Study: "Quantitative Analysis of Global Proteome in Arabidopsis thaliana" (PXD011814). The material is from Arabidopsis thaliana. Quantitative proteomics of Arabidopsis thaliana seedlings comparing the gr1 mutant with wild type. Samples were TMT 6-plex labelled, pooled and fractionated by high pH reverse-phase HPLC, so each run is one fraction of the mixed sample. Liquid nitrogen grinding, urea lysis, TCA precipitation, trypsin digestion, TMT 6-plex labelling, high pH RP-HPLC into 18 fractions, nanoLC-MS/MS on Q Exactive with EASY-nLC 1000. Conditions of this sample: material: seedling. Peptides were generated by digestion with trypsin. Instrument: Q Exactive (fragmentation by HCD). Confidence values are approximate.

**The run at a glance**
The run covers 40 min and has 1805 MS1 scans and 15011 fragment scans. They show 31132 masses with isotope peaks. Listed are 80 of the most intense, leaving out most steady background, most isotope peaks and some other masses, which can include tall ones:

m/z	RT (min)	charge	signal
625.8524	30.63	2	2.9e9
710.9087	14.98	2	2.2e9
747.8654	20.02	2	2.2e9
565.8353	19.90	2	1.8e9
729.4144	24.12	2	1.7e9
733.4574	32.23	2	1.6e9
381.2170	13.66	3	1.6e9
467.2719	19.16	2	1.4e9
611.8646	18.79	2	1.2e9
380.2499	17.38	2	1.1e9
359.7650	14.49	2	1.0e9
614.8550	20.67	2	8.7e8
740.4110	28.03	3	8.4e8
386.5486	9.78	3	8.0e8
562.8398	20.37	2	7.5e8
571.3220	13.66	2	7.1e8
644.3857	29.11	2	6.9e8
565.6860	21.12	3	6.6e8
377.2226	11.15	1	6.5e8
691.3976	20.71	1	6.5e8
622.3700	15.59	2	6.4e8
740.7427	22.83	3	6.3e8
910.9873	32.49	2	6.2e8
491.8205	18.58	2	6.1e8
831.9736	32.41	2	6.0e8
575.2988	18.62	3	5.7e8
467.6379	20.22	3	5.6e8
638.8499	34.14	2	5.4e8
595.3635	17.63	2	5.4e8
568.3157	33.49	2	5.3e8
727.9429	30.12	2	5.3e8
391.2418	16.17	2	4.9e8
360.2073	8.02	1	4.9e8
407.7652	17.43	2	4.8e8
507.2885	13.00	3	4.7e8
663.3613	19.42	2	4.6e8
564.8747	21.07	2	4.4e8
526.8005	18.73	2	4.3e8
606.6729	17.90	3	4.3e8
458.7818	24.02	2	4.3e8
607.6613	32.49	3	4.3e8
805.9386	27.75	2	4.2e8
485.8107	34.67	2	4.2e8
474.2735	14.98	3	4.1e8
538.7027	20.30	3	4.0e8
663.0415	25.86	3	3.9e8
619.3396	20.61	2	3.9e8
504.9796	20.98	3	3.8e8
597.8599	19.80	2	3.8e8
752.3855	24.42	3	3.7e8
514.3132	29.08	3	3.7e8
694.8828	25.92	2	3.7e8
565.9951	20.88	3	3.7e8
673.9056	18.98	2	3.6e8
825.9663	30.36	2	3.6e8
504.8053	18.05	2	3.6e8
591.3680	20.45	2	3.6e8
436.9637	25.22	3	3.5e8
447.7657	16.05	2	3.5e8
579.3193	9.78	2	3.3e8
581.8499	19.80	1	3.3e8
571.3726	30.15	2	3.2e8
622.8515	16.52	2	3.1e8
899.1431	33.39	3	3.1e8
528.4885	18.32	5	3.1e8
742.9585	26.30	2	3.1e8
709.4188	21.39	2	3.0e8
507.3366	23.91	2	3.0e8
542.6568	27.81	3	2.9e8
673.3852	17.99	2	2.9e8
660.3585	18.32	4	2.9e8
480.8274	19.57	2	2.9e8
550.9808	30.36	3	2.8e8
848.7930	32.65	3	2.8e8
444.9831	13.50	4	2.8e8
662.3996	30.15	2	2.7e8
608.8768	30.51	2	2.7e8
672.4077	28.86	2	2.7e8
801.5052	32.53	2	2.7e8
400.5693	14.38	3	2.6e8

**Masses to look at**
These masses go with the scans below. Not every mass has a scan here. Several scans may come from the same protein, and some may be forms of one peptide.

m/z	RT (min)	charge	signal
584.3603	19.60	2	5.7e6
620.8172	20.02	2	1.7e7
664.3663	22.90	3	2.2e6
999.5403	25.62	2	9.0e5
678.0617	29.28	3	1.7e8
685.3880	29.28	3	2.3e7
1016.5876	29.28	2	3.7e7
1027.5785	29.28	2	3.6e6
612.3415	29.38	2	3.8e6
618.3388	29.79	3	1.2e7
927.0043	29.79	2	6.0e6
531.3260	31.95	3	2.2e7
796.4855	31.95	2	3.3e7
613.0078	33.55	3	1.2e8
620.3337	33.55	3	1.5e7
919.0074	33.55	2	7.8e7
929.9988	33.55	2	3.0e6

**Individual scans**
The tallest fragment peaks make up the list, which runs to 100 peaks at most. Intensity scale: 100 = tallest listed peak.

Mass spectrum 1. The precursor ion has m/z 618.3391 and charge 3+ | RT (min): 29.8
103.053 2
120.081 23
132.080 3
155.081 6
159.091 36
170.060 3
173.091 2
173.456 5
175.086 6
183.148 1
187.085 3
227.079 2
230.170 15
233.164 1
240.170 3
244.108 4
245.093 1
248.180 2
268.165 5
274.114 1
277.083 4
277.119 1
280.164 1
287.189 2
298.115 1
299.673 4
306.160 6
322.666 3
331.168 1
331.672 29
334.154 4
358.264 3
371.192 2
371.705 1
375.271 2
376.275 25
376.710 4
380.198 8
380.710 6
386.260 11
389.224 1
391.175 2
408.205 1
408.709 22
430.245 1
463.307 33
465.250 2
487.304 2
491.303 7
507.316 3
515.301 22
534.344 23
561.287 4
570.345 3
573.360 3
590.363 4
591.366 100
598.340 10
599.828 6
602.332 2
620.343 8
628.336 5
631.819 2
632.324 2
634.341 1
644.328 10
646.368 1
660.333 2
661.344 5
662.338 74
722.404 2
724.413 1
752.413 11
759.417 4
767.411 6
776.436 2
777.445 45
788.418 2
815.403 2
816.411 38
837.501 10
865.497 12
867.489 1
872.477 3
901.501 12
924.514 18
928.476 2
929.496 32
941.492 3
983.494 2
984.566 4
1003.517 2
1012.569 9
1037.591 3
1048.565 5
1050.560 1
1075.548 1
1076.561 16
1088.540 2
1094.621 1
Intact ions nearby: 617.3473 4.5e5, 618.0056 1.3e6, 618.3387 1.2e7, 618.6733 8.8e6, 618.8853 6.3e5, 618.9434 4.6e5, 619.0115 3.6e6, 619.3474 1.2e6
Possible identities:
  [TMT6plex]-GVEM[Oxidation]PGLFWGASK[TMT6plex] (0.99)
From: Elongation factor 1-beta 2 (At5g19510, Q9SCX3)
Peak annotations:
| m/z | ion |
|---|---|
| 120.081 | imm. F |
| 155.081 | internal PG |
| 159.091 | imm. W |
| 230.170 | cleaved tag |
| 244.108 | internal WG |
| 245.093 | internal M[Oxidation]P |
| 268.165 | internal PGL |
| 277.083 | internal EM[Oxidation] |
| 287.189 | b1 |
| 306.160 | internal FW-28 |
| 334.154 | internal FW |
| 358.264 | a2 |
| 376.275 | y1 |
| 380.710 | y5-17^2 |
| 386.260 | b2 |
| 389.224 | y5^2 |
| 391.175 | internal FWG |
| 463.307 | y2 |
| 487.304 | a3 |
| 515.301 | b3 |
| 534.344 | y3 |
| 573.360 | y4-18 |
| 591.366 | y4 |
| 598.340 | b4-64 |
| 634.341 | a4 |
| 644.328 | b4-18 |
| 661.344 | y10-17^2 |
| 662.338 | b4 |
| 752.413 | b6-64 |
| 777.445 | y5 |
| 788.418 | a6 |
| 816.411 | b6 |
| 865.497 | b7-64 |
| 901.501 | a7 |
| 924.514 | y6 |
| 929.496 | b7 |
| 1012.569 | b8-64 |
| 1037.591 | y7 |
| 1048.565 | a8 |
| 1076.561 | b8 |
| 1094.621 | y8 |

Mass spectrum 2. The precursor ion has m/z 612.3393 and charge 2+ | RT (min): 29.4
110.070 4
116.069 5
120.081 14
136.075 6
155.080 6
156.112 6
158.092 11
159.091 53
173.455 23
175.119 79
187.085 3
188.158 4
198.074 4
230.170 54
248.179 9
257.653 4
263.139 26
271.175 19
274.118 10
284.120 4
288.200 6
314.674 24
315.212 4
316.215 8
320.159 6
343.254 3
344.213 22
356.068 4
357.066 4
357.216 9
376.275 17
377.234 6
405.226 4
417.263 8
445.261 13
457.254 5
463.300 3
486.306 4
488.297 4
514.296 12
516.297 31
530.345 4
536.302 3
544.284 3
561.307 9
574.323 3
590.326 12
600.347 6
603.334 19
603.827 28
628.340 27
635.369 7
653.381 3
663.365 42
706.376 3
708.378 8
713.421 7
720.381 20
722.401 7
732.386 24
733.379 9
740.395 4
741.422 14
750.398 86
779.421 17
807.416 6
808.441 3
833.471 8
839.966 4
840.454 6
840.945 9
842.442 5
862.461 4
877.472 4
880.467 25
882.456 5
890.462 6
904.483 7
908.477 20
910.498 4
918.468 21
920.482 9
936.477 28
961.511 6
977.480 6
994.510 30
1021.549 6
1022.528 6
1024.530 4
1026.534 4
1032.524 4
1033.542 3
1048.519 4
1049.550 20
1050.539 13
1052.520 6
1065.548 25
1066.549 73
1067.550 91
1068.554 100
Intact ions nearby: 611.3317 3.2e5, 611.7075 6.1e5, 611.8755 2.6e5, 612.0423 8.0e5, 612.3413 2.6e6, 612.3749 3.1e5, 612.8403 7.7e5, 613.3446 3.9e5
Possible identities:
  [TMT6plex]-NTAFSWLR (0.99)
From: Peroxidase 42 (PER42, Q9SB81)
Peak annotations:
| m/z | ion |
|---|---|
| 120.081 | imm. F |
| 158.092 | y1-17 |
| 159.091 | imm. W |
| 175.119 | y1 |
| 230.170 | cleaved tag |
| 271.175 | y2-17 |
| 274.118 | internal SW |
| 288.200 | y2 |
| 316.215 | a1 |
| 320.159 | internal TAF |
| 344.213 | b1 |
| 417.263 | a2 |
| 445.261 | b2 |
| 457.254 | y3-17 |
| 516.297 | b3 |
| 544.284 | y4-17 |
| 603.334 | parent-18^2 |
| 603.827 | parent-17^2 |
| 635.369 | a4 |
| 663.365 | b4 |
| 708.378 | y5 |
| 722.401 | a5 |
| 732.386 | b5-18 |
| 750.398 | b5 |
| 779.421 | y6 |
| 862.461 | y7-18 |
| 880.467 | y7 |
| 908.477 | a6 |
| 918.468 | b6-18 |
| 936.477 | b6 |

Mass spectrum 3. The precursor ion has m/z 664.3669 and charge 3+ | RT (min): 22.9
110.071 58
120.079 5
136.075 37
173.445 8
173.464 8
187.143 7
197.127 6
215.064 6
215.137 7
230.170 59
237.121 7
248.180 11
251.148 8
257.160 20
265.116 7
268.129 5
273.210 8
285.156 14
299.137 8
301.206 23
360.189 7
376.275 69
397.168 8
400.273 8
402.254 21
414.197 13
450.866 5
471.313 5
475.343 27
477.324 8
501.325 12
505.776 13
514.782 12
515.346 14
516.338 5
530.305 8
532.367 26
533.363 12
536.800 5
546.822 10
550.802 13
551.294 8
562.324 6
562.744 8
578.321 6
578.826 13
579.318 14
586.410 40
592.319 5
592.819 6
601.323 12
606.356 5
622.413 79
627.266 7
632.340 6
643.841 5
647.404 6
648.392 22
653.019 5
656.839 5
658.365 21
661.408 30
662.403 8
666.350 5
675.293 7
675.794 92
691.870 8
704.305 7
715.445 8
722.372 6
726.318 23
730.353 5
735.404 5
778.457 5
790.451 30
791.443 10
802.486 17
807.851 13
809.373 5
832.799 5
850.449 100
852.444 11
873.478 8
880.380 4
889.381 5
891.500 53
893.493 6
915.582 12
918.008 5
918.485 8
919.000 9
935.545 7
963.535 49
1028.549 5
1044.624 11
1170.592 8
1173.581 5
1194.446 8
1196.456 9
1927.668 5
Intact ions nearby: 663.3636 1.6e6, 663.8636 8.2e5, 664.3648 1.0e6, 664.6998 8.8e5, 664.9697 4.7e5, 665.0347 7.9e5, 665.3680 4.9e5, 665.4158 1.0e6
Possible identities:
  [TMT6plex]-AVTFSDLHTEEGVK[TMT6plex] (0.99)
From: Elongation factor 1-beta 2 (At5g19510, Q9SCX3)
Peak annotations:
| m/z | ion |
|---|---|
| 110.071 | imm. H |
| 120.079 | imm. F |
| 230.170 | cleaved tag |
| 251.148 | internal LH |
| 273.210 | a1 |
| 301.206 | b1 |
| 376.275 | y1 |
| 400.273 | b2 |
| 475.343 | y2 |
| 501.325 | b3 |
| 505.776 | y7-18^2 |
| 514.782 | y7^2 |
| 515.346 | y3-17 |
| 532.367 | y3 |
| 550.802 | b8^2 |
| 562.324 | y8-18^2 |
| 592.319 | b9-18^2 |
| 592.819 | b9-18^2 13C |
| 601.323 | b9^2 |
| 648.392 | b4 |
| 656.839 | b10-18^2 |
| 658.365 | parent-18^3 |
| 661.408 | y4 |
| 790.451 | y5 |
| 850.449 | b6 |
| 873.478 | y6-18 |
| 891.500 | y6 |
| 935.545 | a7 |
| 963.535 | b7 |
| 1028.549 | y7 |

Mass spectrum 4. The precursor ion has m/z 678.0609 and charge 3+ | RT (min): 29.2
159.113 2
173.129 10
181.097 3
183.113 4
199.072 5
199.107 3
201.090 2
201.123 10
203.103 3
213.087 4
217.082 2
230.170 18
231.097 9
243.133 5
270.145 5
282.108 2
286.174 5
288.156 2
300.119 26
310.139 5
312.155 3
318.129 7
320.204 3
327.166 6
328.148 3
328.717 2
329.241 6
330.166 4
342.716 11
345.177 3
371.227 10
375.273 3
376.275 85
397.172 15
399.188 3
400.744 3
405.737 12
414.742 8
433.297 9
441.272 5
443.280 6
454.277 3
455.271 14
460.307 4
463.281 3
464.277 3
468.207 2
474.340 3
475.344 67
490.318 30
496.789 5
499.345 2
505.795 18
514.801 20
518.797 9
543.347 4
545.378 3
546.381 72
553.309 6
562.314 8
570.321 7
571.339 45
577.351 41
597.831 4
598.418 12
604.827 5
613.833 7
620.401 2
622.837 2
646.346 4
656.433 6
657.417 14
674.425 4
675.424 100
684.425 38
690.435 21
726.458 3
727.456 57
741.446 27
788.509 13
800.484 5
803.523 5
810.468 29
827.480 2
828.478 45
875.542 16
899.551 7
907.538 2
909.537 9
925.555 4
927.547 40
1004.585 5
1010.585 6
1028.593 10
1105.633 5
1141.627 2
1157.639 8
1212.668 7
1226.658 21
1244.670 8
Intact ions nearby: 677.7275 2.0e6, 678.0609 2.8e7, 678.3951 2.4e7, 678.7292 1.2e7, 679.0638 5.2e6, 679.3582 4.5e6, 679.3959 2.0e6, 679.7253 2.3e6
Possible identities:
  [TMT6plex]-VNQIGSVTESIEAVK[TMT6plex] (0.99)
From: Bifunctional enolase 2/transcriptional activator (ENO2, P25696)
Peak annotations:
| m/z | ion |
|---|---|
| 173.129 | internal VT-28 |
| 183.113 | internal VT-18 |
| 199.072 | internal ES-18 |
| 201.123 | internal VT |
| 203.103 | internal TE-28 |
| 213.087 | internal TE-18 |
| 217.082 | internal ES |
| 230.170 | cleaved tag |
| 231.097 | internal TE |
| 243.133 | internal IE |
| 270.145 | internal SVT-18 |
| 288.156 | internal SVT |
| 300.119 | internal TES-18 |
| 312.155 | internal VTE-18 |
| 318.129 | internal TES |
| 329.241 | b1 |
| 330.166 | internal VTE |
| 345.177 | internal GSVT |
| 376.275 | y1 |
| 443.280 | b2 |
| 475.344 | y2 |
| 543.347 | a3 |
| 546.381 | y3 |
| 571.339 | b3 |
| 656.433 | a4 |
| 657.417 | y4-18 |
| 675.424 | y4 |
| 684.425 | b4 |
| 741.446 | b5 |
| 788.509 | y5 |
| 800.484 | a6 |
| 810.468 | b6-18 |
| 828.478 | b6 |
| 875.542 | y6 |
| 899.551 | a7 |
| 909.537 | b7-18 |
| 927.547 | b7 |
| 1004.585 | y7 |
| 1010.585 | b8-18 |
| 1028.593 | b8 |
| 1105.633 | y8 |
| 1157.639 | b9 |
| 1226.658 | b10-18 |
| 1244.670 | b10 |

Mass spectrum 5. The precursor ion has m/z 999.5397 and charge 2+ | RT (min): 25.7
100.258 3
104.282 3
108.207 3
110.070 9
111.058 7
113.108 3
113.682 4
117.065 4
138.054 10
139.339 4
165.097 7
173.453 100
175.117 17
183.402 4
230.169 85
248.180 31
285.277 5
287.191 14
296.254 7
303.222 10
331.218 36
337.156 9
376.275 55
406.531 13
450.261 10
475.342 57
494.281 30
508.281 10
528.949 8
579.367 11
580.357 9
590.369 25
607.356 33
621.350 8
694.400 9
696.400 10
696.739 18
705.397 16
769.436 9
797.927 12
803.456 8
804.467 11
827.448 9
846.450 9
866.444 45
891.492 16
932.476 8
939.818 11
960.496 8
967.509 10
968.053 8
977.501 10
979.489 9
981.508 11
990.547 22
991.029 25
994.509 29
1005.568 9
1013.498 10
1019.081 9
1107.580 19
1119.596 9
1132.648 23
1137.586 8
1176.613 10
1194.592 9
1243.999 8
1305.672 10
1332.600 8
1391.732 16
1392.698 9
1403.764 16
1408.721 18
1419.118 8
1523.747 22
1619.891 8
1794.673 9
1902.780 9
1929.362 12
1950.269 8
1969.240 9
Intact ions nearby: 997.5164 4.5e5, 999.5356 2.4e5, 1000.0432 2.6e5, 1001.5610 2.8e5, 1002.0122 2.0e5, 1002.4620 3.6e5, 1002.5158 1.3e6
Possible identities:
  [TMT6plex]-TYISGDQLSVDDVK[TMT6plex] (0.99)
From: Elongation factor 1-beta 2 (At5g19510, Q9SCX3) (or a close relative)
Peak annotations:
| m/z | ion |
|---|---|
| 230.169 | cleaved tag |
| 303.222 | a1 |
| 331.218 | b1 |
| 376.275 | y1 |
| 475.342 | y2 |
| 494.281 | b2 |
| 579.367 | a3 |
| 590.369 | y3 |
| 607.356 | b3 |
| 694.400 | b4 |
| 705.397 | y4 |
| 804.467 | y5 |
| 866.444 | b6 |
| 891.492 | y6 |
| 990.547 | parent-18^2 |
| 991.029 | parent-17^2 |
| 994.509 | b7 |
| 1107.580 | b8 |
| 1132.648 | y8 |
| 1176.613 | b9-18 |
| 1391.732 | y11 |
| 1408.721 | b11 |
| 1523.747 | b12 |

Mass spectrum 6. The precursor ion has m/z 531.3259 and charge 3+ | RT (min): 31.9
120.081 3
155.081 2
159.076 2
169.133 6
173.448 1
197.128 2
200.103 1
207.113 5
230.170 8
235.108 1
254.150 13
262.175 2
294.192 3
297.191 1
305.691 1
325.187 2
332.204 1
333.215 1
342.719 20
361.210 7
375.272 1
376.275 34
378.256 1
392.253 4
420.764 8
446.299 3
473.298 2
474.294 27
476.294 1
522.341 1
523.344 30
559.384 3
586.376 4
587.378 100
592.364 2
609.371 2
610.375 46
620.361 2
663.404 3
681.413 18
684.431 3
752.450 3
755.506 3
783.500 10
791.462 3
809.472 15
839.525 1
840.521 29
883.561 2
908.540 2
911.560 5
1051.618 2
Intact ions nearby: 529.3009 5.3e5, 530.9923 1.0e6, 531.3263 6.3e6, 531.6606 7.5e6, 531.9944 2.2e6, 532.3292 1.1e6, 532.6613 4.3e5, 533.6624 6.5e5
Possible identities:
  [TMT6plex]-MILPVGAASFK[TMT6plex] (0.99)
From: Bifunctional enolase 2/transcriptional activator (ENO2, P25696)
Peak annotations:
| m/z | ion |
|---|---|
| 120.081 | imm. F |
| 159.076 | internal AS |
| 169.133 | internal PV-28 |
| 197.128 | internal PV |
| 200.103 | internal GAA |
| 207.113 | internal SF-28 |
| 230.170 | cleaved tag |
| 235.108 | internal SF |
| 254.150 | internal PVG |
| 262.175 | y2^2 |
| 305.691 | y3^2 |
| 325.187 | internal PVGA |
| 332.204 | y4-18^2 |
| 333.215 | a1 |
| 361.210 | b1 |
| 376.275 | y1 |
| 446.299 | a2 |
| 474.294 | b2 |
| 523.344 | y2 |
| 559.384 | a3 |
| 587.378 | b3 |
| 592.364 | y3-18 |
| 610.375 | y3 |
| 663.404 | y4-18 |
| 681.413 | y4 |
| 684.431 | b4 |
| 752.450 | y5 |
| 755.506 | a5 |
| 783.500 | b5 |
| 791.462 | y6-18 |
| 809.472 | y6 |
| 840.521 | b6 |
| 883.561 | a7 |
| 908.540 | y7 |
| 911.560 | b7 |
| 1051.618 | b9-18 |

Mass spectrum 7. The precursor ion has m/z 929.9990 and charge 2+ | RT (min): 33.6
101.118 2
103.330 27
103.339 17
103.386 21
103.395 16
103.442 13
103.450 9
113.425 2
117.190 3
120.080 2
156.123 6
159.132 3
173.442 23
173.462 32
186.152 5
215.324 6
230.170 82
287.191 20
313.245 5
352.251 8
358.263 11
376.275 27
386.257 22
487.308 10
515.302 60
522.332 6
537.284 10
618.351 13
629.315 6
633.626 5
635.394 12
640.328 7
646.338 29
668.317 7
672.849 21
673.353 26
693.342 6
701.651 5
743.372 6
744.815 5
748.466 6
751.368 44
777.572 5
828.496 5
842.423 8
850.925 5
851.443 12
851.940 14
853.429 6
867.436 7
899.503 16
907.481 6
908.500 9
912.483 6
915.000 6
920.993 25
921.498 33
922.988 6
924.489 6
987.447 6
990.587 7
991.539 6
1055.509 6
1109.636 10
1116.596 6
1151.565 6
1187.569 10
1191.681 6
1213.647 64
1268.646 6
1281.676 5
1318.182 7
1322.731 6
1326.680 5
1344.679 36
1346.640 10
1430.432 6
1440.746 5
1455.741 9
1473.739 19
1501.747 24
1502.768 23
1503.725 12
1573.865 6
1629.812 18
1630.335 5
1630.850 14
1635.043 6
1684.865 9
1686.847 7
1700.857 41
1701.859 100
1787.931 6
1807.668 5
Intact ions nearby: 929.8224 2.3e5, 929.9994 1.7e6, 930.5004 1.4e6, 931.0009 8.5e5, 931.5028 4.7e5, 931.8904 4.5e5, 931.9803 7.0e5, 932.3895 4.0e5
Possible identities: no reliable match

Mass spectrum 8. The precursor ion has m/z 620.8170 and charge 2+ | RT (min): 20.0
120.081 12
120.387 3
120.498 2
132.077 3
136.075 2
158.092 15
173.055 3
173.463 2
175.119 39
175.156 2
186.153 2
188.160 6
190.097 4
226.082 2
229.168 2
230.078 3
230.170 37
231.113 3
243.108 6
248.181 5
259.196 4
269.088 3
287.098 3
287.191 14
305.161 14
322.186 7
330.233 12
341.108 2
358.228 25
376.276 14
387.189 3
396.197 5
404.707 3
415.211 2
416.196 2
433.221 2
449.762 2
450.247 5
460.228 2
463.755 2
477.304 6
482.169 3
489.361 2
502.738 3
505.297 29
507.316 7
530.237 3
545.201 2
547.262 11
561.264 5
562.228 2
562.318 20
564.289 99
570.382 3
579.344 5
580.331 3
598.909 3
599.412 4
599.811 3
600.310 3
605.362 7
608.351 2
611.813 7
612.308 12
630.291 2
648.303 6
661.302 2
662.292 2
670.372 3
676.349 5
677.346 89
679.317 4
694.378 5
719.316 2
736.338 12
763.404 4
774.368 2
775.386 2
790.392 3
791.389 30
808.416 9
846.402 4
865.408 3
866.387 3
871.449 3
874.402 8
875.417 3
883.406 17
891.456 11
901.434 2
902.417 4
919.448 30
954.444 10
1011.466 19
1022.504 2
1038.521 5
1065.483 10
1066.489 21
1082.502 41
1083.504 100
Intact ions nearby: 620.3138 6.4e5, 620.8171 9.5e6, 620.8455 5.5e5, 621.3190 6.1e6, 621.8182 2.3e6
Possible identities:
  [TMT6plex]-GAFGDNQFR (0.99)
From: Starch synthase 1, chloroplastic/amyloplastic (SS1, Q9FNF2)
Peak annotations:
| m/z | ion |
|---|---|
| 120.081 | imm. F |
| 158.092 | y1-17 |
| 173.055 | internal GD |
| 175.119 | y1 |
| 230.078 | internal DN |
| 230.170 | cleaved tag |
| 243.108 | internal NQ |
| 259.196 | a1 |
| 287.098 | internal GDN |
| 287.191 | b1 |
| 305.161 | y2-17 |
| 322.186 | y2 |
| 330.233 | a2 |
| 358.228 | b2 |
| 433.221 | y3-17 |
| 450.247 | y3 |
| 477.304 | a3 |
| 505.297 | b3 |
| 547.262 | y4-17 |
| 562.318 | b4 |
| 564.289 | y4 |
| 611.813 | parent-18^2 |
| 612.308 | parent-17^2 |
| 661.302 | y5-18 |
| 662.292 | y5-17 |
| 677.346 | b5 |
| 679.317 | y5 |
| 719.316 | y6-17 |
| 736.338 | y6 |
| 774.368 | b6-17 |
| 791.389 | b6 |
| 866.387 | y7-17 |
| 883.406 | y7 |
| 891.456 | a7 |
| 901.434 | b7-18 |
| 902.417 | b7-17 |
| 919.448 | b7 |
| 954.444 | y8 |

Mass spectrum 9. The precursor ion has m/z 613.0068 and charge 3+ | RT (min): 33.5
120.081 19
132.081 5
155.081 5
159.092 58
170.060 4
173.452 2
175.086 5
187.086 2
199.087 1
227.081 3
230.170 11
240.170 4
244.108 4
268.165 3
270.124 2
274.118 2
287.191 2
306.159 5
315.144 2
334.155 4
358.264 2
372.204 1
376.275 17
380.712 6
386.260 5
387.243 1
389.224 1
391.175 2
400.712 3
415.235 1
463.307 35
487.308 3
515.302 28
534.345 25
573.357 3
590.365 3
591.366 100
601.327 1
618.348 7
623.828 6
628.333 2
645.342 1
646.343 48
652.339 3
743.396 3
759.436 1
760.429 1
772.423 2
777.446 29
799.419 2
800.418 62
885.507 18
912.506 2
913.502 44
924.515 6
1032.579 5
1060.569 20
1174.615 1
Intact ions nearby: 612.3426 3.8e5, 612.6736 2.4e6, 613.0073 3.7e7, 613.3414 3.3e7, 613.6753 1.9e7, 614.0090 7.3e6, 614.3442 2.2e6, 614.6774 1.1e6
Compared with scan 1, this peptide measures about 16.00 Da lighter. The peaks in common include scan 1's b3, y1, y2, y3, y4, y5, y5^2 and y6. Moved by the same mass: that scan's b4 to 646.343, b6 to 800.418, b7 to 913.502, b8 to 1060.569.
Possible identities:
  [TMT6plex]-GVEMPGLFWGASK[TMT6plex] (0.99)
From: Elongation factor 1-beta 2 (At5g19510, Q9SCX3)
Peak annotations:
| m/z | ion |
|---|---|
| 120.081 | imm. F |
| 155.081 | internal PG |
| 159.092 | imm. W |
| 230.170 | cleaved tag |
| 244.108 | internal WG |
| 268.165 | internal PGL |
| 287.191 | b1 |
| 306.159 | internal FW-28 |
| 315.144 | internal WGA |
| 334.155 | internal FW |
| 358.264 | a2 |
| 376.275 | y1 |
| 380.712 | y5-17^2 |
| 386.260 | b2 |
| 389.224 | y5^2 |
| 391.175 | internal FWG |
| 415.235 | internal PGLF |
| 463.307 | y2 |
| 487.308 | a3 |
| 515.302 | b3 |
| 534.345 | y3 |
| 573.357 | y4-18 |
| 591.366 | y4 |
| 618.348 | a4 |
| 628.333 | b4-18 |
| 646.343 | b4 |
| 743.396 | b5 |
| 759.436 | y5-18 |
| 772.423 | a6 |
| 777.446 | y5 |
| 800.418 | b6 |
| 885.507 | a7 |
| 913.502 | b7 |
| 924.515 | y6 |
| 1032.579 | a8 |
| 1060.569 | b8 |

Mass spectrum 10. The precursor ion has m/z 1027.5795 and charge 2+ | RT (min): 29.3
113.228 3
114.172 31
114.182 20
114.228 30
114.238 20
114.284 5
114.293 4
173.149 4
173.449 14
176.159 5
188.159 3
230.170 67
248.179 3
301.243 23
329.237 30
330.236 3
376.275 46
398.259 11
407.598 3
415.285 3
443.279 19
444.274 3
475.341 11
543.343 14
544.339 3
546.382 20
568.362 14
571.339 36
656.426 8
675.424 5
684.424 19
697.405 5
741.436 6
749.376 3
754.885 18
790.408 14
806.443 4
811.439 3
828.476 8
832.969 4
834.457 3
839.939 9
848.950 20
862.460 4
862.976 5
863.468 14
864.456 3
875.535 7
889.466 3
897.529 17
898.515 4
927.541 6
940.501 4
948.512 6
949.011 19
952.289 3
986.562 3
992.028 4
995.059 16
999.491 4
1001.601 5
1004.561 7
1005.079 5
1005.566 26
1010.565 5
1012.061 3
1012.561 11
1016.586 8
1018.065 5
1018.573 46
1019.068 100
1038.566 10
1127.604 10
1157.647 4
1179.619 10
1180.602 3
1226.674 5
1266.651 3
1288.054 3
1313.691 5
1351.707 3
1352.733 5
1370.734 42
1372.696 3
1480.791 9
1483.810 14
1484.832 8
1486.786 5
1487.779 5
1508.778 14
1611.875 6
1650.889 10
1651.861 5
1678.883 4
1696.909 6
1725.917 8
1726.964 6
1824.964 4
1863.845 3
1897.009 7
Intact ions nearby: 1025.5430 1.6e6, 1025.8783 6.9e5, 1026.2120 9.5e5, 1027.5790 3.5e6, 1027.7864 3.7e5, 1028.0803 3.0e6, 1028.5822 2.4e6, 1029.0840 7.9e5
Compared with scan 4, this peptide measures about 21.98 Da heavier. The peaks in common include scan 4's b5, b6, b7, y1, y2, y3, y4 and y6. Shifted by that mass: that scan's b9 to 1179.619, b10 to 1266.651, y8 to 1127.604.
Possible identities:
  [TMT6plex]-VNQIGSVTESIEAVK[TMT6plex], carrying a sodium ion in place of a proton (+21.982 Da) at an undetermined site (0.90)
From: Bifunctional enolase 2/transcriptional activator (ENO2, P25696)
Peak annotations:
| m/z | ion |
|---|---|
| 230.170 | cleaved tag |
| 301.243 | a1 |
| 329.237 | b1 |
| 376.275 | y1 |
| 415.285 | a2 |
| 443.279 | b2 |
| 475.341 | y2 |
| 543.343 | a3 |
| 546.382 | y3 |
| 571.339 | b3 |
| 656.426 | a4 |
| 675.424 | y4 |
| 684.424 | b4 |
| 741.436 | b5 |
| 806.443 | y13^2 |
| 811.439 | b6-17 |
| 828.476 | b6 |
| 863.468 | y14^2 |
| 875.535 | y6 |
| 927.541 | b7 |
| 1010.565 | b8-18 |
| 1018.573 | parent-18^2 |
| 1019.068 | parent-17^2 |
| 1127.604 | y8 |
| 1179.619 | b9 |
| 1226.674 | y9 |
| 1266.651 | b10 |
| 1313.691 | y10 |
| 1352.733 | y11-18 |
| 1370.734 | y11 |
| 1483.810 | y12 |
| 1508.778 | b12 |
| 1611.875 | y13 |
| 1650.889 | a14 |
| 1678.883 | b14 |
| 1725.917 | y14 |

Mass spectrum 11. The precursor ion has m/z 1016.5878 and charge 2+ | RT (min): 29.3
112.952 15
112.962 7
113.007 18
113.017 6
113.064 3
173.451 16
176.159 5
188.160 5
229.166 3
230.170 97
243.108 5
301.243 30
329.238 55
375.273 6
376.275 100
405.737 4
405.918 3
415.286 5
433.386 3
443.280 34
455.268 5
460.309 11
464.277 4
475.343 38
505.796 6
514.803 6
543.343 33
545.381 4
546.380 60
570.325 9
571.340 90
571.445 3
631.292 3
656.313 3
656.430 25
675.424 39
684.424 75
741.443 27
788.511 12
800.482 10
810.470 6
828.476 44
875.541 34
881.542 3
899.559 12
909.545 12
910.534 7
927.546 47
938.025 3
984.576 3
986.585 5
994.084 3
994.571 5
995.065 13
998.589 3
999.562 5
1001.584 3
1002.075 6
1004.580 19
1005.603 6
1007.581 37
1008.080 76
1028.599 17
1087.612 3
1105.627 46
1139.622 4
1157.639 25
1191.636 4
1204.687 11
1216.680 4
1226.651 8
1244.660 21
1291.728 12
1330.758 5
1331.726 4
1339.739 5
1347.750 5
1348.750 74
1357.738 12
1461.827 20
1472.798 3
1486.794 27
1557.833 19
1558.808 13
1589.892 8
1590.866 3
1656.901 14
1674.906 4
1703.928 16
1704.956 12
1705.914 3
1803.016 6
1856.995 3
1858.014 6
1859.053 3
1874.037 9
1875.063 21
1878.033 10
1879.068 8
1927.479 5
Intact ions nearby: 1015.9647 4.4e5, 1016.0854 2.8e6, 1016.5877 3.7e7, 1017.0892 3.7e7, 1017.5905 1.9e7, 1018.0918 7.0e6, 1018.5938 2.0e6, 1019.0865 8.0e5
The same neutral mass as scan 4, at another charge and at about the same time. Recurring here: scan 4's y1, y2, y3, y4, y5, y6, y7 and y8.
Possible identities:
  [TMT6plex]-VNQIGSVTESIEAVK[TMT6plex] (0.99)
From: Bifunctional enolase 2/transcriptional activator (ENO2, P25696)
Peak annotations:
| m/z | ion |
|---|---|
| 230.170 | cleaved tag |
| 243.108 | internal NQ |
| 301.243 | a1 |
| 329.238 | b1 |
| 376.275 | y1 |
| 415.286 | a2 |
| 443.280 | b2 |
| 475.343 | y2 |
| 543.343 | a3 |
| 546.380 | y3 |
| 571.340 | b3 |
| 656.430 | a4 |
| 675.424 | y4 |
| 684.424 | b4 |
| 741.443 | b5 |
| 788.511 | y5 |
| 800.482 | a6 |
| 810.470 | b6-18 |
| 828.476 | b6 |
| 875.541 | y6 |
| 927.546 | b7 |
| 1004.580 | y7 |
| 1007.581 | parent-18^2 |
| 1008.080 | parent-17^2 |
| 1028.599 | b8 |
| 1087.612 | y8-18 |
| 1105.627 | y8 |
| 1139.622 | b9-18 |
| 1157.639 | b9 |
| 1204.687 | y9 |
| 1226.651 | b10-18 |
| 1244.660 | b10 |
| 1291.728 | y10 |
| 1331.726 | y11-17 |
| 1339.739 | b11-18 |
| 1348.750 | y11 |
| 1357.738 | b11 |
| 1461.827 | y12 |
| 1486.794 | b12 |
| 1557.833 | b13 |
| 1589.892 | y13 |
| 1656.901 | b14 |
| 1703.928 | y14 |

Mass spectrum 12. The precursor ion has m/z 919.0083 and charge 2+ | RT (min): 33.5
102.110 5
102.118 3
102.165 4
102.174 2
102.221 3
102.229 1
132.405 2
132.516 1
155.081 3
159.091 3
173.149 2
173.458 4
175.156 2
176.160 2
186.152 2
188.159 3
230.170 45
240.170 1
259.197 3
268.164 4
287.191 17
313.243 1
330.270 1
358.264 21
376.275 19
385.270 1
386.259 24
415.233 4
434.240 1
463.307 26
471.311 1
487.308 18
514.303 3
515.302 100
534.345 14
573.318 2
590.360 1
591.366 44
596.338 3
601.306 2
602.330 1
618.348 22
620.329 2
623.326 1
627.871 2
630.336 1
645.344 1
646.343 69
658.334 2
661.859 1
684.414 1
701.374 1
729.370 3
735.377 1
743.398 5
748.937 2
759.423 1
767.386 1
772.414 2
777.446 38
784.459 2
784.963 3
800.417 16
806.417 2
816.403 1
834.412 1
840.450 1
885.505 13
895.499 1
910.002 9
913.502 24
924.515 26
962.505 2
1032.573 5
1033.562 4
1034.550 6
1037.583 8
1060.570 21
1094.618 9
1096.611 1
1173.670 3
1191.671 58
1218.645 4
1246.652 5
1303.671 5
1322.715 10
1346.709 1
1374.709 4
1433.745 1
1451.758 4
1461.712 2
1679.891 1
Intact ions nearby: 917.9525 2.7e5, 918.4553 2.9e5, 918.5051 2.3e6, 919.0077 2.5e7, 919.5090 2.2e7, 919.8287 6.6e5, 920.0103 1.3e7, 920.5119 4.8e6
The same neutral mass as scan 9, at another charge and at about the same time. The peaks in common include scan 9's b7, b8, y1, y2, y3, y4, y5 and y6.
Possible identities:
  [TMT6plex]-GVEMPGLFWGASK[TMT6plex] (0.99)
From: Elongation factor 1-beta 2 (At5g19510, Q9SCX3)
Peak annotations:
| m/z | ion |
|---|---|
| 155.081 | internal PG |
| 159.091 | imm. W |
| 230.170 | cleaved tag |
| 259.197 | a1 |
| 268.164 | internal PGL |
| 287.191 | b1 |
| 358.264 | a2 |
| 376.275 | y1 |
| 386.259 | b2 |
| 415.233 | internal PGLF |
| 463.307 | y2 |
| 487.308 | a3 |
| 515.302 | b3 |
| 534.345 | y3 |
| 591.366 | y4 |
| 596.338 | y9^2 |
| 618.348 | a4 |
| 646.343 | b4 |
| 658.334 | internal PGLFWG |
| 661.859 | y10^2 |
| 743.398 | b5 |
| 777.446 | y5 |
| 800.417 | b6 |
| 885.505 | a7 |
| 895.499 | b7-18 |
| 910.002 | parent-18^2 |
| 913.502 | b7 |
| 924.515 | y6 |
| 1032.573 | a8 |
| 1060.570 | b8 |
| 1094.618 | y8 |
| 1173.670 | y9-18 |
| 1191.671 | y9 |
| 1246.652 | b9 |
| 1303.671 | b10 |
| 1322.715 | y10 |
| 1346.709 | a11 |
| 1374.709 | b11 |
| 1433.745 | y11-18 |
| 1451.758 | y11 |

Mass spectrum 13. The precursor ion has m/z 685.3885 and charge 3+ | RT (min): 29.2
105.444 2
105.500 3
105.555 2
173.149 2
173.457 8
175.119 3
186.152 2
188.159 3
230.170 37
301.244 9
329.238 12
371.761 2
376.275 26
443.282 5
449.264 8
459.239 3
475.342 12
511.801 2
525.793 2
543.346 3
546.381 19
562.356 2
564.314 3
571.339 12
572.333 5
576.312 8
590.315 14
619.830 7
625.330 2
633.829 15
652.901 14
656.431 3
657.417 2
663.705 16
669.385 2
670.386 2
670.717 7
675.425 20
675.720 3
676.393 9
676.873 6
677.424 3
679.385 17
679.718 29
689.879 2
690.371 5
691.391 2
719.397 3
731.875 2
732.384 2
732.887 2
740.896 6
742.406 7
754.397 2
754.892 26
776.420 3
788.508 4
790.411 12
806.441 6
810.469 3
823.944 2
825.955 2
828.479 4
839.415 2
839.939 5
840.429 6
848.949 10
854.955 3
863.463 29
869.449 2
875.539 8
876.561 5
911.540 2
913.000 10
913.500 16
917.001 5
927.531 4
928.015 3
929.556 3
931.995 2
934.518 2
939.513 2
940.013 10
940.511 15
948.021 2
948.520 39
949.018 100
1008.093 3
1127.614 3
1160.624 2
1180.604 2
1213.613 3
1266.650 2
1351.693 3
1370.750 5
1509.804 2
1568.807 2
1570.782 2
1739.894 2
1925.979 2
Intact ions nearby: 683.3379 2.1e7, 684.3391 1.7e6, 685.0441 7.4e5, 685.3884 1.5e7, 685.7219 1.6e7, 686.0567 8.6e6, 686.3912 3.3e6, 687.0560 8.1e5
The same neutral mass as scan 10, in a different charge state and at about the same time. The peaks in common include that scan's y1, y2, y3, y4, y6, y8, y13^2 and y14^2.
Possible identities:
  [TMT6plex]-VNQIGSVTESIEAVK[TMT6plex] with a sodium ion in place of a proton (+21.982 Da); the site is not settled (0.90)
From: Bifunctional enolase 2/transcriptional activator (ENO2, P25696)
Peak annotations:
| m/z | ion |
|---|---|
| 230.170 | cleaved tag |
| 301.244 | a1 |
| 329.238 | b1 |
| 376.275 | y1 |
| 443.282 | b2 |
| 475.342 | y2 |
| 543.346 | a3 |
| 546.381 | y3 |
| 564.314 | y8^2 |
| 571.339 | b3 |
| 657.417 | y4-18 |
| 675.425 | y4 |
| 676.873 | y11-18^2 |
| 679.385 | parent-18^3 |
| 679.718 | parent-17^3 |
| 742.406 | y12^2 |
| 788.508 | y5 |
| 806.441 | y13^2 |
| 810.469 | b6-18 |
| 828.479 | b6 |
| 854.955 | y14-17^2 |
| 863.463 | y14^2 |
| 875.539 | y6 |
| 1127.614 | y8 |
| 1266.650 | b10 |

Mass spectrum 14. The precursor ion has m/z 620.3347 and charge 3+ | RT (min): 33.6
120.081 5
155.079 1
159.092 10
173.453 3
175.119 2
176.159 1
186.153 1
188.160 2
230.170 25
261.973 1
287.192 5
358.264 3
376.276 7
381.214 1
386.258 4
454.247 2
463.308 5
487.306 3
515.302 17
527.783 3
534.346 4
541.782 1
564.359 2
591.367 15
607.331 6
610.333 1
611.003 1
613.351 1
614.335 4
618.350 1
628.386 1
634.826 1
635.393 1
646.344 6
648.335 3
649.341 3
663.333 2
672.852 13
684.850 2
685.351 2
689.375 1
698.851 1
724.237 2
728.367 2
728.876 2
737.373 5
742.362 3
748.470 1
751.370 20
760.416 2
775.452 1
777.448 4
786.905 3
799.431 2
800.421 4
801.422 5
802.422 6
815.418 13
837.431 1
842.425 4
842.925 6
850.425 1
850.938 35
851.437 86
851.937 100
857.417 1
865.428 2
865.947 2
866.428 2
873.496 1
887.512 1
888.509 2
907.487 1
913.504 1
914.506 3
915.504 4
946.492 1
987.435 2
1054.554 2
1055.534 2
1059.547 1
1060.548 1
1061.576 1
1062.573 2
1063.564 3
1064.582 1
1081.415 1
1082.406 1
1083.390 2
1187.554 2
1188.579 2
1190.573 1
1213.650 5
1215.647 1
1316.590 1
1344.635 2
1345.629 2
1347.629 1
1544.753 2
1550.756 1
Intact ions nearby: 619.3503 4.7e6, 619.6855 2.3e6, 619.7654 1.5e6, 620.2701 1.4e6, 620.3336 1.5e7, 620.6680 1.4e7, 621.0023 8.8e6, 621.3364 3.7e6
Possible identities: unidentified

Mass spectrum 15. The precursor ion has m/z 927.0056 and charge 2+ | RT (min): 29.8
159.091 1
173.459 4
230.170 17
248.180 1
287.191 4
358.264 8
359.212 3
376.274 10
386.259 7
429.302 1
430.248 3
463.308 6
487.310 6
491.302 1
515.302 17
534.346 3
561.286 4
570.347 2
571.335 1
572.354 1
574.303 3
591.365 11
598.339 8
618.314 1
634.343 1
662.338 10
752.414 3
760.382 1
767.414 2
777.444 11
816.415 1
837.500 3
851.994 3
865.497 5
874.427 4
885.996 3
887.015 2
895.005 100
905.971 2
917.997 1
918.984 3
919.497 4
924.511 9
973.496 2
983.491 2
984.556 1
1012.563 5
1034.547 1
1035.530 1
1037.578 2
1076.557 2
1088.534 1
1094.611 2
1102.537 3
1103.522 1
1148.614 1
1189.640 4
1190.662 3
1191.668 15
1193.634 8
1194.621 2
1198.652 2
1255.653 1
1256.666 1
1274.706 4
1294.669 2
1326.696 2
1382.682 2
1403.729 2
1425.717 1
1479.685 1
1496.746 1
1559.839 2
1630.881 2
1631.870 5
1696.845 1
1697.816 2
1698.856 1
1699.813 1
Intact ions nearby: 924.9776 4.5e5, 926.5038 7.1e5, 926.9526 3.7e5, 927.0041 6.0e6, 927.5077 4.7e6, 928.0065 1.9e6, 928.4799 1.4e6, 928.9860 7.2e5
The same neutral mass as scan 1, in a different charge state and at about the same time. The peaks in common include that scan's b8, y1, y2, y3, y4, y5, y6 and y8.
Possible identities:
  [TMT6plex]-GVEM[Oxidation]PGLFWGASK[TMT6plex] (0.99)
From: Elongation factor 1-beta 2 (At5g19510, Q9SCX3)
Peak annotations:
| m/z | ion |
|---|---|
| 159.091 | imm. W |
| 230.170 | cleaved tag |
| 287.191 | b1 |
| 358.264 | a2 |
| 376.274 | y1 |
| 386.259 | b2 |
| 463.308 | y2 |
| 487.310 | a3 |
| 515.302 | b3 |
| 534.346 | y3 |
| 591.365 | y4 |
| 598.339 | b4-64 |
| 634.343 | a4 |
| 662.338 | b4 |
| 752.414 | b6-64 |
| 777.444 | y5 |
| 816.415 | b6 |
| 865.497 | b7-64 |
| 895.005 | parent-64^2 |
| 917.997 | parent-18^2 |
| 924.511 | y6 |
| 1012.563 | b8-64 |
| 1076.557 | b8 |
| 1094.611 | y8 |
| 1191.668 | y9 |
| 1274.706 | y10-64 |
| 1326.696 | b11-64 |

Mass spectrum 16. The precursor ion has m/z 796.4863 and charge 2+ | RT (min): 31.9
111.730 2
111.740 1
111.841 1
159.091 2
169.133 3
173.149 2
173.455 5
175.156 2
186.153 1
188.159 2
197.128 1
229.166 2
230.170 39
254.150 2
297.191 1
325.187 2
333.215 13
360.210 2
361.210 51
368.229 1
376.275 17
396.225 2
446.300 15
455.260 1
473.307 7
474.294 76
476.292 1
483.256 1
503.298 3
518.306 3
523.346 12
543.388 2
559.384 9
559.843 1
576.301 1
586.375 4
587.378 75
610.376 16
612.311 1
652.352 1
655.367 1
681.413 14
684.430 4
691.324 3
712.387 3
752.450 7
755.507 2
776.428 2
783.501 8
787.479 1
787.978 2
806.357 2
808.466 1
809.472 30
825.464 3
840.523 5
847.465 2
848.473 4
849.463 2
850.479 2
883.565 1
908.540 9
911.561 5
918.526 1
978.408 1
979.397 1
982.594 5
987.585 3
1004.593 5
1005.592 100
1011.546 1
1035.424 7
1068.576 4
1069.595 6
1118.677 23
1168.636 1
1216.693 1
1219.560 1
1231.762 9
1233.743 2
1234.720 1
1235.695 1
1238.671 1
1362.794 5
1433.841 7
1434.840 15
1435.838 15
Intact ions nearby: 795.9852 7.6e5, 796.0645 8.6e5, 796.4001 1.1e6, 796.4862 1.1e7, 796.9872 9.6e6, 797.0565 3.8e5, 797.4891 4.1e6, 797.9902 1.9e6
The same neutral mass as scan 6, at another charge and at about the same time. Recurring here: scan 6's b7, y1, y2, y3, y4, y5, y6 and y7.
Possible identities:
  [TMT6plex]-MILPVGAASFK[TMT6plex] (0.99)
From: Bifunctional enolase 2/transcriptional activator (ENO2, P25696)
Peak annotations:
| m/z | ion |
|---|---|
| 169.133 | internal PV-28 |
| 197.128 | internal PV |
| 230.170 | cleaved tag |
| 254.150 | internal PVG |
| 325.187 | internal PVGA |
| 333.215 | a1 |
| 361.210 | b1 |
| 376.275 | y1 |
| 396.225 | internal PVGAA |
| 446.300 | a2 |
| 474.294 | b2 |
| 483.256 | internal PVGAAS |
| 503.298 | y8^2 |
| 523.346 | y2 |
| 559.384 | a3 |
| 559.843 | y9^2 |
| 587.378 | b3 |
| 610.376 | y3 |
| 681.413 | y4 |
| 684.430 | b4 |
| 752.450 | y5 |
| 755.507 | a5 |
| 783.501 | b5 |
| 787.479 | parent-18^2 |
| 787.978 | parent-17^2 |
| 809.472 | y6 |
| 840.523 | b6 |
| 883.565 | a7 |
| 908.540 | y7 |
| 911.561 | b7 |
| 982.594 | b8 |
| 987.585 | y8-18 |
| 1005.592 | y8 |
| 1118.677 | y9 |
| 1216.693 | b10 |
| 1231.762 | y10 |

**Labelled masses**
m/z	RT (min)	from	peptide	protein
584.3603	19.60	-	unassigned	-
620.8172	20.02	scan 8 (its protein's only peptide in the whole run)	[TMT6plex]-GAFGDNQFR	SS1 (rests on one peptide)
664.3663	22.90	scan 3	[TMT6plex]-AVTFSDLHTEEGVK[TMT6plex]	At5g19510
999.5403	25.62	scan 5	[TMT6plex]-TYISGDQLSVDDVK[TMT6plex]	At5g19510 (or a close relative)
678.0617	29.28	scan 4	[TMT6plex]-VNQIGSVTESIEAVK[TMT6plex]	ENO2
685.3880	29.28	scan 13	[TMT6plex]-VNQIGSVTESIEAVK[TMT6plex] plus a sodium ion in place of a proton (+21.982 Da), site not determined	ENO2
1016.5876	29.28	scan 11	[TMT6plex]-VNQIGSVTESIEAVK[TMT6plex]	ENO2
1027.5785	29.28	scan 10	[TMT6plex]-VNQIGSVTESIEAVK[TMT6plex] with a sodium ion in place of a proton (+21.982 Da); the site is not settled	ENO2
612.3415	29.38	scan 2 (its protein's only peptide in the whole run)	[TMT6plex]-NTAFSWLR	PER42 (rests on one peptide)
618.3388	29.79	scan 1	[TMT6plex]-GVEM[Oxidation]PGLFWGASK[TMT6plex]	At5g19510
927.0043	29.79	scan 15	[TMT6plex]-GVEM[Oxidation]PGLFWGASK[TMT6plex]	At5g19510
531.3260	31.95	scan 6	[TMT6plex]-MILPVGAASFK[TMT6plex]	ENO2
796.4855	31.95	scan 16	[TMT6plex]-MILPVGAASFK[TMT6plex]	ENO2
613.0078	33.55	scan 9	[TMT6plex]-GVEMPGLFWGASK[TMT6plex]	At5g19510
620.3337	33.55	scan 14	unassigned	-
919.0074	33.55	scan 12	[TMT6plex]-GVEMPGLFWGASK[TMT6plex]	At5g19510
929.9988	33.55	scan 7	unassigned	-

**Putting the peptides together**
- Scans 1, 3, 5, 9, 12 and 15: 3 peptides of Elongation factor 1-beta 2 (At5g19510, Q9SCX3). These scans cover residues 2-15, 25-38 and 160-172 of its 224 residues. 1 of the peptides could also come from a close relative.
- Scans 4, 6, 10, 11, 13 and 16: 2 peptides of Bifunctional enolase 2/transcriptional activator (ENO2, P25696). These scans cover residues 174-184 and 353-367 of its 444 residues.